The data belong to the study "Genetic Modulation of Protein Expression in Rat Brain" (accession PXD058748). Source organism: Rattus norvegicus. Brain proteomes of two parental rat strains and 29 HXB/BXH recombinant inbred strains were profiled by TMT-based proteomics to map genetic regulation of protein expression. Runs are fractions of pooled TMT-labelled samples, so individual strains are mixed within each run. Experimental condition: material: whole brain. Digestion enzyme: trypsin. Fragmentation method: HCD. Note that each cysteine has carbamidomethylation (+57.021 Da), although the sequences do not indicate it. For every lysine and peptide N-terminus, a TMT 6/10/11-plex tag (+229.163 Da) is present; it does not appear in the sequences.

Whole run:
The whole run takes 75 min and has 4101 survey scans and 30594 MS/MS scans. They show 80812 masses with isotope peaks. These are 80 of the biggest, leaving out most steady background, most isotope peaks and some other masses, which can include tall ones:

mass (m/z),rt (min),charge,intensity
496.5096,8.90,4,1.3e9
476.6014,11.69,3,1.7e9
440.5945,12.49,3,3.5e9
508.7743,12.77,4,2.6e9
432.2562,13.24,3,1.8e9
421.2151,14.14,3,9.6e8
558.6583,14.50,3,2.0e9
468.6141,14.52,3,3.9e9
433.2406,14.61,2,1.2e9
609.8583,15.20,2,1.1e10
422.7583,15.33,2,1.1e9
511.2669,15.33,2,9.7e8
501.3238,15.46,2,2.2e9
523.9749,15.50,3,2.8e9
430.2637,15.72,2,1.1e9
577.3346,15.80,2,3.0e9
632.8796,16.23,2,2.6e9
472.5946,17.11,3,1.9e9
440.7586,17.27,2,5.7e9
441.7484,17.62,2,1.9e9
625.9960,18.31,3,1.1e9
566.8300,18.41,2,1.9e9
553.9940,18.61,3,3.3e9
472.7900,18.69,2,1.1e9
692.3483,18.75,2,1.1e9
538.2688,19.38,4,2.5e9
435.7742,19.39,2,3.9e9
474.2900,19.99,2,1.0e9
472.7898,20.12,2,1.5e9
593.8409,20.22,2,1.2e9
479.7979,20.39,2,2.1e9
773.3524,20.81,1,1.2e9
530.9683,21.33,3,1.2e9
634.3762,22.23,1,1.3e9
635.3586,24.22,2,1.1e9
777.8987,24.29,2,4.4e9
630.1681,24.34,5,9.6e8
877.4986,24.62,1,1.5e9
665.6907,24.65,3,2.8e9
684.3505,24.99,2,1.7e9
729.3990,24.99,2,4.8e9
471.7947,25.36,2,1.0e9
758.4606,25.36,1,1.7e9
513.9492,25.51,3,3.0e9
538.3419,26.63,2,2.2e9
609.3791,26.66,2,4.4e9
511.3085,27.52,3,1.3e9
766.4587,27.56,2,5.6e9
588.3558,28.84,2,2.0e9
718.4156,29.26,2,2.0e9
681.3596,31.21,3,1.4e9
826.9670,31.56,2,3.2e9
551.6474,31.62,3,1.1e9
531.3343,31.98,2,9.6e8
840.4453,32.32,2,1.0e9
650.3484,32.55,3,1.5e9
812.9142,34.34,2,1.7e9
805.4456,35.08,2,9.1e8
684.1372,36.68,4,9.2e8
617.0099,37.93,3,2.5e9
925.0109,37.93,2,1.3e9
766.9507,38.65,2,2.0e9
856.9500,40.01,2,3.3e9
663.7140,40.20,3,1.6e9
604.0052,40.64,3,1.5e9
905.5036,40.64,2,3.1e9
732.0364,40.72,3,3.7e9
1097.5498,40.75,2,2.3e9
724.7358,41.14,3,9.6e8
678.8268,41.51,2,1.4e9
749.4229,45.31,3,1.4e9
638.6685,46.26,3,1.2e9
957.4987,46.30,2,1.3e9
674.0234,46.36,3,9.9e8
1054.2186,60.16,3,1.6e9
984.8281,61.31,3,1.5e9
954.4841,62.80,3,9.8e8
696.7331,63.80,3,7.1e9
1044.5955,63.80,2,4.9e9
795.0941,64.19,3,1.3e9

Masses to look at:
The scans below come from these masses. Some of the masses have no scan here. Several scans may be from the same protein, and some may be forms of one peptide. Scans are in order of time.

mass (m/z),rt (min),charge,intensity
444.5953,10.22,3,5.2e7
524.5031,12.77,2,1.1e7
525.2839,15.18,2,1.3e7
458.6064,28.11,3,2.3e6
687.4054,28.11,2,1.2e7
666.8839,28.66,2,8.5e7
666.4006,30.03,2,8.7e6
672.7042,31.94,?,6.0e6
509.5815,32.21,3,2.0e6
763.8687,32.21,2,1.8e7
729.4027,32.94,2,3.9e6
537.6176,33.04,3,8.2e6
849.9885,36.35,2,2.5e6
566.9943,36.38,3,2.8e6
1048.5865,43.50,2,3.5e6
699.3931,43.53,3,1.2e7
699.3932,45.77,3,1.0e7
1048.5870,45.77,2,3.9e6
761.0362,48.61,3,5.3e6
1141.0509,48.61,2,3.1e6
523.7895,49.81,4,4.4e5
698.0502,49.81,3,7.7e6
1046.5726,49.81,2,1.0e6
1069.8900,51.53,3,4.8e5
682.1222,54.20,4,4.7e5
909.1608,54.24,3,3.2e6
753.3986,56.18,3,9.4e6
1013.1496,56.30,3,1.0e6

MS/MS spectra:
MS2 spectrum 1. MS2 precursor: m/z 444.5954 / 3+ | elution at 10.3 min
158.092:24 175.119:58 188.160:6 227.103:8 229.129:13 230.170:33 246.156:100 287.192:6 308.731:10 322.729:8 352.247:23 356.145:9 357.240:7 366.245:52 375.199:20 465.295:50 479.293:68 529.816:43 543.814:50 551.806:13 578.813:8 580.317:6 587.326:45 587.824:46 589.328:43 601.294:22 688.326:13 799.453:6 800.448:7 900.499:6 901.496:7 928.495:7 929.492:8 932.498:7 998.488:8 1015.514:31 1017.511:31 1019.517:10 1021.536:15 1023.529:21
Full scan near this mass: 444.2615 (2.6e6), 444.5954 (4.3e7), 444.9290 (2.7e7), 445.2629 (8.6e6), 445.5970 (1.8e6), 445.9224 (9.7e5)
Assignments: 158.09 [y1-NH3]; 175.12 [y1]; 227.10 [internal PE]; 229.13 [y2-NH3]; 230.17 [cleaved tag]; 246.16 [y2]; 287.19 [b1]; 322.73 [b2^2]; 356.15 [internal PEE]; 357.24 [b3-H2O^2]; 366.25 [b3^2]; 375.20 [y3]; 479.29 [b5^2]; 543.81 [b6^2]; 601.29 [y5]; 688.33 [y6]
Best hit: GKSPEEAR
Certainty: secure, 99%

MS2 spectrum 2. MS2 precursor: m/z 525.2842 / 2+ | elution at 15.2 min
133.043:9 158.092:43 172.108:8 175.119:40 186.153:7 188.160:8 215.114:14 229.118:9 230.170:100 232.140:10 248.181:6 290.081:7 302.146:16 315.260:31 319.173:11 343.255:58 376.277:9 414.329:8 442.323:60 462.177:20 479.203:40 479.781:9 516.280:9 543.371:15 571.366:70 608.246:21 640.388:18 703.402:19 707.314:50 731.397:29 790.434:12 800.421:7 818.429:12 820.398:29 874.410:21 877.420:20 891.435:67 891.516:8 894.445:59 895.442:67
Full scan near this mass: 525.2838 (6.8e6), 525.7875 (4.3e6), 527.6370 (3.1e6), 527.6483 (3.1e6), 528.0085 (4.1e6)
Assignments: 133.04 [C(cam) immonium]; 158.09 [y1-NH3]; 175.12 [y1]; 215.11 [y2-NH3]; 229.12 [internal VE]; 230.17 [cleaved tag]; 232.14 [y2]; 290.08 [internal EC]; 302.15 [y3-NH3]; 315.26 [a1]; 319.17 [y3]; 343.26 [b1]; 414.33 [a2]; 442.32 [b2]; 462.18 [y4-NH3]; 479.20 [y4]; 516.28 [precursor-H2O^2]; 543.37 [a3]; 571.37 [b3]; 608.25 [y5]; 703.40 [a4]; 707.31 [y6]; 731.40 [b4]; 790.43 [a5]; 800.42 [b5-H2O]; 818.43 [b5]
Best hit: LVECSGR
Certainty: secure, 99%

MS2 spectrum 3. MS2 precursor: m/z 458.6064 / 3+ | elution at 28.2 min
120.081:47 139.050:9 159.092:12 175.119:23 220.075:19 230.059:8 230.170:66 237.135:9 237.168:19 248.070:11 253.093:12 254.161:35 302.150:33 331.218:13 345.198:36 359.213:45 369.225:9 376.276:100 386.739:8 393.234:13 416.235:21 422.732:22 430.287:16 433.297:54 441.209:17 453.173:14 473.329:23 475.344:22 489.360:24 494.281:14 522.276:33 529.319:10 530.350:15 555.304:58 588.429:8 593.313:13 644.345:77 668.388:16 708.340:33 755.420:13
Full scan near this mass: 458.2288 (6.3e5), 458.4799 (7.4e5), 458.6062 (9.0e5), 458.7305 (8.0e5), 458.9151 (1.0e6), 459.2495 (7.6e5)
Assignments: 230.17 [cleaved tag]; 237.17 [y2^2]; 376.28 [y1]; 416.24 [b2]; 473.33 [y2]; 529.32 [b3]; 530.35 [y3]; 644.35 [b4]
Best hit: ADLDVTGPK
Certainty: probable, 95%

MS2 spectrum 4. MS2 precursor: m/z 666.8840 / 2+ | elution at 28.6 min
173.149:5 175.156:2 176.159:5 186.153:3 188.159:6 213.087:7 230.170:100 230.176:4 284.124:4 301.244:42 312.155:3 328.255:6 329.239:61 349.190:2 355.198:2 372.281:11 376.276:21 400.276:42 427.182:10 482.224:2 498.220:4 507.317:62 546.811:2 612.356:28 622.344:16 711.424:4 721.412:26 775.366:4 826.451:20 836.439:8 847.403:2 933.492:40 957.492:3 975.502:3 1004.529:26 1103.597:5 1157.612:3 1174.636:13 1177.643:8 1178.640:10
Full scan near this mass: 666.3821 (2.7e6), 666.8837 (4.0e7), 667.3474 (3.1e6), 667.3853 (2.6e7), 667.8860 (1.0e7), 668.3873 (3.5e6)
Assignments: 213.09 [internal PD]; 230.17 [cleaved tag]; 284.12 [internal APD]; 301.24 [a1]; 312.16 [internal PDV]; 329.24 [b1]; 372.28 [a2]; 376.28 [y1]; 400.28 [b2]; 427.18 [internal PDVD]; 507.32 [y2]; 612.36 [b4]; 622.34 [y3]; 711.42 [b5]; 721.41 [y4]; 826.45 [b6]; 836.44 [y5]; 933.49 [y6]; 957.49 [b7]; 1004.53 [y7]
Best hit: VAPDVDMK
Certainty: secure, 99%

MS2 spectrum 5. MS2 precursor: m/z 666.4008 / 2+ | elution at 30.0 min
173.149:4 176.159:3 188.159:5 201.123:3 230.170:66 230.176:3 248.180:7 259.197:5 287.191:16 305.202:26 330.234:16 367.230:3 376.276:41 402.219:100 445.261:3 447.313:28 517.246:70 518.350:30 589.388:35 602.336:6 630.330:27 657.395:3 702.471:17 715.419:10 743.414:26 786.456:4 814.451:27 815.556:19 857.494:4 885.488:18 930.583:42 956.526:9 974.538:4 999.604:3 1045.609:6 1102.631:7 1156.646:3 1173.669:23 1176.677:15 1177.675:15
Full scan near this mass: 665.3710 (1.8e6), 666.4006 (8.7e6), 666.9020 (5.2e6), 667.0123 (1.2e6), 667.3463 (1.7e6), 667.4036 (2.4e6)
Assignments: 230.17 [cleaved tag]; 259.20 [a1]; 287.19 [b1]; 376.28 [y1]; 402.22 [b2]; 602.34 [b4]; 657.40 [precursor-H2O^2]; 715.42 [b5]; 930.58 [y7]; 956.53 [b8]; 1045.61 [y8]
Best hit: GDISLSGPK
Certainty: favoured, 80%

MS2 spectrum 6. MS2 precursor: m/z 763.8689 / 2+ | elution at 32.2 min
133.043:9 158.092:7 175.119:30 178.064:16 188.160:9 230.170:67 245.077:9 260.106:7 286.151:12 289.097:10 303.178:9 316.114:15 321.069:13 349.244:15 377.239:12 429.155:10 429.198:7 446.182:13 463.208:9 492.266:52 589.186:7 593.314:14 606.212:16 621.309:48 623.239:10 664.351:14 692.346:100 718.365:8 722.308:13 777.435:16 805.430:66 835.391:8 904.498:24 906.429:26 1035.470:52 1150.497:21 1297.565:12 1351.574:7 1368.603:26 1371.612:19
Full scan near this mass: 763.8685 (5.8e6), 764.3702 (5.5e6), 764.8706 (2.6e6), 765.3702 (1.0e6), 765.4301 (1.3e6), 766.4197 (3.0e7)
Assignments: 133.04 [C(cam) immonium]; 158.09 [y1-NH3]; 175.12 [y1]; 230.17 [cleaved tag]; 245.08 [internal DE]; 260.11 [internal VC]; 286.15 [y2-NH3]; 289.10 [internal CQ]; 303.18 [y2]; 316.11 [internal DEA]; 321.07 [internal CC]; 349.24 [a1]; 377.24 [b1]; 429.20 [internal DEAI]; 446.18 [y3-NH3]; 463.21 [y3]; 492.27 [b2]; 593.31 [a3]; 606.21 [y4-NH3]; 621.31 [b3]; 623.24 [y4]; 664.35 [a4]; 692.35 [b4]; 722.31 [y5]; 777.44 [a5]; 805.43 [b5]; 835.39 [y6]; 904.50 [b6]; 906.43 [y7]; 1035.47 [y8]; 1150.50 [y9]
Best hit: FDEAIVCCQR
Certainty: secure, 99%

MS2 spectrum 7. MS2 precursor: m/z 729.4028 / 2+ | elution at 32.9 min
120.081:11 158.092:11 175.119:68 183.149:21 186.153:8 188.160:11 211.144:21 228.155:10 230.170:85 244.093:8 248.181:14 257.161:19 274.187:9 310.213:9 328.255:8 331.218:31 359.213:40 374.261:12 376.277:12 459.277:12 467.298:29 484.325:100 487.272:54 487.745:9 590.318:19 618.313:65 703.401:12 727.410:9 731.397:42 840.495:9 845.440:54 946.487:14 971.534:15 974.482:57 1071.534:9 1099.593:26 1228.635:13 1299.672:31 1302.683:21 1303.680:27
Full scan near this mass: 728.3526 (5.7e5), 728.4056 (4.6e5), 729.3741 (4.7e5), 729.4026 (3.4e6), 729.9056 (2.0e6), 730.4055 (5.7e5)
Assignments: 158.09 [y1-NH3]; 175.12 [y1]; 183.15 [internal PL-CO]; 211.14 [internal PL]; 230.17 [cleaved tag]; 244.09 [internal NE]; 257.16 [y2-NH3]; 274.19 [y2]; 310.21 [internal PLV]; 331.22 [a1]; 359.21 [b1]; 459.28 [a2]; 467.30 [y4-NH3]; 484.33 [y4]; 487.27 [b2]; 590.32 [a3]; 618.31 [b3]; 703.40 [a4]; 727.41 [y6]; 731.40 [b4]; 840.50 [y7]; 845.44 [b5]; 946.49 [a6]; 971.53 [y8]; 974.48 [b6]; 1071.53 [b7]; 1099.59 [y9]
Best hit: EQMLNEPLVR
Certainty: secure, 99%

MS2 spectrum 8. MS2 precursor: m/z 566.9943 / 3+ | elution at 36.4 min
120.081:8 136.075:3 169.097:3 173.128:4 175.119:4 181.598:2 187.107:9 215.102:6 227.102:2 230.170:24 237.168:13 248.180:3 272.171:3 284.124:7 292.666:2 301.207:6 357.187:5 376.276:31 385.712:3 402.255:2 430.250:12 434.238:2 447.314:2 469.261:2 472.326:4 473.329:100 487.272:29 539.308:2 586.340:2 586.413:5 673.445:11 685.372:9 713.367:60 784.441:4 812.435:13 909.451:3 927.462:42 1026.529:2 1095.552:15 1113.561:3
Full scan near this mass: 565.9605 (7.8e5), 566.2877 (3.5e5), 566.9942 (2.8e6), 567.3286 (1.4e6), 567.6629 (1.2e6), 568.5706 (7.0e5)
Assignments: 169.10 [internal VS-H2O]; 187.11 [internal VS]; 215.10 [internal VD]; 227.10 [internal PE]; 230.17 [cleaved tag]; 237.17 [y2^2]; 284.12 [internal EGP]; 301.21 [b1]; 376.28 [y1]; 402.26 [a2]; 430.25 [b2]; 469.26 [b3-H2O]; 473.33 [y2]; 487.27 [b3]; 586.41 [y3]; 673.45 [y4]; 685.37 [a5]; 713.37 [b5]; 784.44 [a6]; 812.44 [b6]; 909.45 [b7-H2O]; 927.46 [b7]; 1026.53 [b8]; 1095.55 [b9-H2O]; 1113.56 [b9]
Best hit: AEGPEVDVSLPK
Certainty: secure, 99%

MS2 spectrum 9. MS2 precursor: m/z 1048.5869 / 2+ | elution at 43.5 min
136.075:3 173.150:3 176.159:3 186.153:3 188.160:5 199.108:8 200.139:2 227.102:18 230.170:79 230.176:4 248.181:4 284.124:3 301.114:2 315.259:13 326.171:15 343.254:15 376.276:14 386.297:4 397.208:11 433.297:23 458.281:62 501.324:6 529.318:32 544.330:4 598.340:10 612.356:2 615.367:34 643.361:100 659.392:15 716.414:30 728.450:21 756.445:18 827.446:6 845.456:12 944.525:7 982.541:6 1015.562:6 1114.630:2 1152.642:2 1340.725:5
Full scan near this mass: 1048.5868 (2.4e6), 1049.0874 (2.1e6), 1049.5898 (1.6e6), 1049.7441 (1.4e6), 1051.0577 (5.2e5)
Assignments: 199.11 [internal PE-CO]; 227.10 [internal PE]; 230.17 [cleaved tag]; 284.12 [internal EGP]; 301.11 [internal DAN]; 315.26 [a1]; 326.17 [internal PEV]; 343.25 [b1]; 376.28 [y1]; 397.21 [internal PEVA]; 433.30 [y2]; 458.28 [b2]; 501.32 [a3]; 529.32 [b3]; 544.33 [y3-H2O]; 615.37 [a4]; 643.36 [b4]; 659.39 [y4]; 716.41 [y5]; 728.45 [a5]; 756.45 [b5]; 827.45 [y6-H2O]; 845.46 [y6]; 944.53 [y7]; 982.54 [b7]; 1015.56 [y8]; 1114.63 [y9]; 1152.64 [b9]; 1340.73 [y11]
Best hit: LDANIPEVAVEGPEGK
Certainty: secure, 99%

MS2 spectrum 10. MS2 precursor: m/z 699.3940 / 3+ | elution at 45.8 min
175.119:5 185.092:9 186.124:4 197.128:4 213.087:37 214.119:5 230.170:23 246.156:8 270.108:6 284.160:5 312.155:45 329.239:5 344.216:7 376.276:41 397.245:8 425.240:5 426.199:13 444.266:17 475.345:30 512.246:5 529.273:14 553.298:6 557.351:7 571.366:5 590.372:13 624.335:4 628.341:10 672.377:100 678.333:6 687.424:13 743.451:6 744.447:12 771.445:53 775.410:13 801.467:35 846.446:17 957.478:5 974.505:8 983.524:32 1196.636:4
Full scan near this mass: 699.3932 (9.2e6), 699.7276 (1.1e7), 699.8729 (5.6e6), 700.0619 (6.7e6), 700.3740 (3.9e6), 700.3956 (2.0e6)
Assignments: 185.09 [internal PD-CO]; 186.12 [internal VN-CO]; 197.13 [internal VP]; 213.09 [internal PD]; 214.12 [internal VN]; 230.17 [cleaved tag]; 270.11 [internal GPD]; 312.16 [internal DVP]; 329.24 [b1]; 344.22 [y4^2]; 376.28 [y1]; 425.24 [internal IDVP]; 426.20 [internal PDVN]; 444.27 [b2]; 475.35 [y2]; 557.35 [b3]; 590.37 [y3]; 672.38 [b4]; 687.42 [y4]; 743.45 [a5]; 744.45 [y5]; 771.45 [b5]; 801.47 [y6]; 983.52 [b7]; 1196.64 [b9]
Best hit: VDIDVPDVNVGGPDVK
Certainty: secure, 99%

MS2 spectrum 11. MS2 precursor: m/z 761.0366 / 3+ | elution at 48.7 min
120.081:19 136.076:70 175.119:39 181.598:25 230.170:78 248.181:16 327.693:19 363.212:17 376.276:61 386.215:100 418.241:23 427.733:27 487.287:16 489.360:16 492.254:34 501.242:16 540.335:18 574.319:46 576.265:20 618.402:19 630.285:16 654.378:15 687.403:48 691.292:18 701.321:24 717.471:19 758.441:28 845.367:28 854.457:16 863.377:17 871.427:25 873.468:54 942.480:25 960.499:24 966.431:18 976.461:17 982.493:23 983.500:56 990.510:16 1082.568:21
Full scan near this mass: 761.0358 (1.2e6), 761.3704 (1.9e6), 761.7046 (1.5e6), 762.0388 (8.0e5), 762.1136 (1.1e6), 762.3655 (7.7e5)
Assignments: 136.08 [Y immonium]; 175.12 [y1]; 230.17 [cleaved tag]; 386.22 [y4]; 487.29 [b2]; 501.24 [y5]; 574.32 [b3]; 630.29 [y6]; 687.40 [b4]; 701.32 [y7]; 758.44 [b5]; 871.43 [y9]; 873.47 [b6]; 960.50 [b7]
Best hit: WASLADSYTDAGLAEDGPGR
Certainty: secure, 99%

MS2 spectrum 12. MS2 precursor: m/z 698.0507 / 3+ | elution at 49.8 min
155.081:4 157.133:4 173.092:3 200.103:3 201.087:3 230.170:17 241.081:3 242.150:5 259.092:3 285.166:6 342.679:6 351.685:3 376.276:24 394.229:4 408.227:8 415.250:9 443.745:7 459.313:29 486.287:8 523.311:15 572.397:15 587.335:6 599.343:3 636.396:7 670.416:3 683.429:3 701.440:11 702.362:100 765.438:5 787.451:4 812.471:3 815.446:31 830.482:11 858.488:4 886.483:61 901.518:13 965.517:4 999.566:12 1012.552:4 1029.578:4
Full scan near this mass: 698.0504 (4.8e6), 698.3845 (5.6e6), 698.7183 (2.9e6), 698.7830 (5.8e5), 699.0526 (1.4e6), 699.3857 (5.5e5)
Assignments: 155.08 [internal AT-H2O]; 173.09 [internal AT]; 200.10 [internal QA]; 201.09 [internal AE]; 230.17 [cleaved tag]; 241.08 [internal EE-H2O]; 242.15 [internal IQ]; 259.09 [internal EE]; 376.28 [y1]; 415.25 [b2]; 459.31 [y2-CH4SO]; 486.29 [b3]; 523.31 [y2]; 572.40 [y3-CH4SO]; 587.34 [b4]; 636.40 [y3]; 701.44 [y4-CH4SO]; 702.36 [b5]; 765.44 [y4]; 787.45 [a6]; 815.45 [b6]; 830.48 [y5-CH4SO]; 858.49 [a7]; 886.48 [b7]; 901.52 [y6-CH4SO]; 965.52 [y6]; 999.57 [b8]; 1029.58 [y7-CH4SO]
Best hit: GQATDIAIQAEEIM[Oxidation]K
Certainty: secure, 99%

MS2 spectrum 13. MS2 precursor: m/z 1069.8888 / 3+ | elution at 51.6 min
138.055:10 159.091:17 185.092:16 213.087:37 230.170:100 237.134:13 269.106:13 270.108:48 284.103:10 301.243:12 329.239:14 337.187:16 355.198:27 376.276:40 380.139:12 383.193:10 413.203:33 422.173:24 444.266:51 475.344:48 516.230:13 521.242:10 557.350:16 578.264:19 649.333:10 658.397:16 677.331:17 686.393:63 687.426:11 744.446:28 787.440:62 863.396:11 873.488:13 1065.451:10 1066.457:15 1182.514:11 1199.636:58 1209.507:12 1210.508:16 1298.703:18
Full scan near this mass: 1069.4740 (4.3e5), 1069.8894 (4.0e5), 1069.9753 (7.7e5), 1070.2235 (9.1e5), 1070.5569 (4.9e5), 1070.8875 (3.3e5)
Assignments: 185.09 [internal PS]; 213.09 [internal PD]; 230.17 [cleaved tag]; 237.13 [internal VH]; 269.11 [internal HM]; 270.11 [internal GPD]; 301.24 [a1]; 329.24 [b1]; 376.28 [y1]; 413.20 [internal PSLD]; 444.27 [b2]; 475.34 [y2]; 557.35 [b3]; 649.33 [internal PSLDVH]; 658.40 [a4]; 686.39 [b4]; 687.43 [y4]; 744.45 [y5]; 787.44 [b5]; 873.49 [y6]; 1199.64 [b9]; 1298.70 [b10]
Best hit: VDLETPSLDVHMESPDINIEGPDVK
Certainty: secure, 99%

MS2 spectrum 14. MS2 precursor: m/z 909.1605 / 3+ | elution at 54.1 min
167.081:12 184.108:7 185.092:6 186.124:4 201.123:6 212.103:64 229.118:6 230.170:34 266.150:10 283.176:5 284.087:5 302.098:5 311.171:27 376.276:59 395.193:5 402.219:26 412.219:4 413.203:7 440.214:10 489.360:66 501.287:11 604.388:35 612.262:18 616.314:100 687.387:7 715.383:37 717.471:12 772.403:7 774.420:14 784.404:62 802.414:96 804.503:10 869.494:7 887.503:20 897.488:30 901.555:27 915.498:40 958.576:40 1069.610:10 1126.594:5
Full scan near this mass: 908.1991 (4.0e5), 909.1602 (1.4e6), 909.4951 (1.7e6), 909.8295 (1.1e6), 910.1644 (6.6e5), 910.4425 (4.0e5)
Assignments: 167.08 [internal PS-H2O]; 184.11 [internal PN-CO]; 185.09 [internal PS]; 201.12 [internal SI]; 212.10 [internal PN]; 229.12 [internal VE]; 230.17 [cleaved tag]; 284.09 [internal EGD-H2O]; 302.10 [internal EGD]; 311.17 [internal PNV]; 376.28 [y1]; 402.22 [b2]; 412.22 [internal SIPN]; 413.20 [internal PSLD]; 440.21 [internal PNVE]; 489.36 [y2]; 501.29 [b3]; 604.39 [y3]; 612.26 [internal PNVEGD]; 616.31 [b4]; 687.39 [a5]; 715.38 [b5]; 717.47 [y4]; 774.42 [a6]; 784.40 [b6-H2O]; 802.41 [b6]; 804.50 [y5]; 887.50 [a7]; 897.49 [b7-H2O]; 901.56 [y6]; 915.50 [b7]; 958.58 [y7]; 1069.61 [y8-NH3]; 1126.59 [b9]
Best hit: GDVDVSIPNVEGDLQGPSLDIK
Certainty: secure, 99%

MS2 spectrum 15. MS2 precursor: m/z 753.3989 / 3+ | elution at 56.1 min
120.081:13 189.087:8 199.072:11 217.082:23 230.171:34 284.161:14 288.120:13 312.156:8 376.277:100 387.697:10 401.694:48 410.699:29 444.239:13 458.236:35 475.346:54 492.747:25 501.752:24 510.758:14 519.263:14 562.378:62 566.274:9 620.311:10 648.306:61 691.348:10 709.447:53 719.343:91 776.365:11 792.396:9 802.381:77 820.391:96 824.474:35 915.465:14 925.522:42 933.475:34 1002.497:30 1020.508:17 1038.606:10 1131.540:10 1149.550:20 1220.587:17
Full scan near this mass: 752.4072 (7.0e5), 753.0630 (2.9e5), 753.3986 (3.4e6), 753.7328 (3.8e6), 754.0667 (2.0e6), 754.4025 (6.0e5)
Assignments: 120.08 [F immonium]; 189.09 [internal SE-CO]; 199.07 [internal SE-H2O]; 217.08 [internal SE]; 230.17 [cleaved tag]; 288.12 [internal SEA]; 376.28 [y1]; 475.35 [y2]; 519.26 [b3]; 562.38 [y3]; 620.31 [a4]; 648.31 [b4]; 691.35 [a5]; 709.45 [y4]; 719.34 [b5]; 792.40 [a6]; 802.38 [b6-H2O]; 820.39 [b6]; 824.47 [y5]; 915.47 [b7-H2O]; 925.52 [y6]; 933.48 [b7]; 1002.50 [b8-H2O]; 1020.51 [b8]; 1038.61 [y7]; 1131.54 [b9-H2O]; 1149.55 [b9]; 1220.59 [b10]
Best hit: DSSEATLSEALTDFSVK
Certainty: secure, 99%

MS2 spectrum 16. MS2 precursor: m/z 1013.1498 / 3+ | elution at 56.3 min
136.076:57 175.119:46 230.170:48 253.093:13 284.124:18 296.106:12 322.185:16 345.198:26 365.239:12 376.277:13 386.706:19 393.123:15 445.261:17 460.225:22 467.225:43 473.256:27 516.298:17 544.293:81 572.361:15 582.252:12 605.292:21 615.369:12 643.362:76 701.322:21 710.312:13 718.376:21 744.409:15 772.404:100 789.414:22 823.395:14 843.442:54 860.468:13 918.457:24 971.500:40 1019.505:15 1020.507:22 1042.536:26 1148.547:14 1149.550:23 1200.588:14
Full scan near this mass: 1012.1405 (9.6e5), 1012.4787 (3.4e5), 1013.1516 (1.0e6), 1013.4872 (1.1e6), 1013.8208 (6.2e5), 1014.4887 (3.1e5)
Assignments: 136.08 [Y immonium]; 175.12 [y1]; 230.17 [cleaved tag]; 345.20 [b1]; 445.26 [a2]; 460.23 [y7-NH3^2]; 467.23 [y3]; 473.26 [b2]; 516.30 [a3]; 544.29 [b3]; 582.25 [y4]; 615.37 [a4]; 643.36 [b4]; 710.31 [y5]; 744.41 [a5]; 772.40 [b5]; 823.40 [y6]; 843.44 [b6]; 971.50 [b7]; 1020.51 [y8-NH3]; 1042.54 [b8]; 1200.59 [y9]
Best hit: DQAVEAQACYSLGNTYTLLQDYER
Certainty: secure, 99%

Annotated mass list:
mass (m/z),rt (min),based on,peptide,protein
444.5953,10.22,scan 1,GKSPEEAR,Gpi
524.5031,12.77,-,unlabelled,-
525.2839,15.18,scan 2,LVECSGR,Itgb2
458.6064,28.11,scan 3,ADLDVTGPK,Ahnak
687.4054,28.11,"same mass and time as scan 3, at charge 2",ADLDVTGPK,Ahnak
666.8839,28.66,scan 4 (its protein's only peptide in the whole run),VAPDVDMK,Acy1a (or a close relative) (rests on one peptide)
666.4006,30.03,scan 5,GDISLSGPK (uncertain),"Ahnak, if the peptide is right"
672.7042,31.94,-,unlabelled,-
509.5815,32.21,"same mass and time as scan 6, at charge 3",FDEAIVCCQR,Gpsm1
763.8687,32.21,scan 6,FDEAIVCCQR,Gpsm1
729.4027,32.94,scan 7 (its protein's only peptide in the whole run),EQMLNEPLVR,Gan (rests on one peptide)
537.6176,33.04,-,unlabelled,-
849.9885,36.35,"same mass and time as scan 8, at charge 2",AEGPEVDVSLPK,Ahnak
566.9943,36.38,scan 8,AEGPEVDVSLPK,Ahnak
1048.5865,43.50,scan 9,LDANIPEVAVEGPEGK,Ahnak
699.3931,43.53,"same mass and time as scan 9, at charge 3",LDANIPEVAVEGPEGK,Ahnak
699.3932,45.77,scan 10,VDIDVPDVNVGGPDVK,Ahnak
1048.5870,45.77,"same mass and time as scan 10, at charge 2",VDIDVPDVNVGGPDVK,Ahnak
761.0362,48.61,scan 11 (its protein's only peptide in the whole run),WASLADSYTDAGLAEDGPGR,Cep170b (rests on one peptide)
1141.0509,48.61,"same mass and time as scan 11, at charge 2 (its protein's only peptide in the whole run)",WASLADSYTDAGLAEDGPGR,Cep170b (rests on one peptide)
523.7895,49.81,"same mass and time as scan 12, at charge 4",GQATDIAIQAEEIM[Oxidation]K,Clpp
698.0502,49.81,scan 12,GQATDIAIQAEEIM[Oxidation]K,Clpp
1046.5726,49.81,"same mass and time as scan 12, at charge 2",GQATDIAIQAEEIM[Oxidation]K,Clpp
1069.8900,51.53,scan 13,VDLETPSLDVHMESPDINIEGPDVK,Ahnak
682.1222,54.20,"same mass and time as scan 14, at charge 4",GDVDVSIPNVEGDLQGPSLDIK,Ahnak
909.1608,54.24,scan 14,GDVDVSIPNVEGDLQGPSLDIK,Ahnak
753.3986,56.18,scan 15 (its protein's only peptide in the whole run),DSSEATLSEALTDFSVK,Serping1 (rests on one peptide)
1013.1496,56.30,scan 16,DQAVEAQACYSLGNTYTLLQDYER,Gpsm1

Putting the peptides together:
- Scans 3, 8, 9, 10, 13 and 14: 6 peptides of AHNAK nucleoprotein (Ahnak, A0ABK0LFP9). These scans cover residues 1420-1431, 2172-2187, 2670-2691, 4082-4106 and 4749-4773 of its 5678 residues. Scan 5 may belong here too.
- Scans 6 and 16: 2 peptides of G-protein-signaling modulator 1 (Gpsm1, Q9R080). These scans cover residues 122-131 and 281-304 of its 673 residues.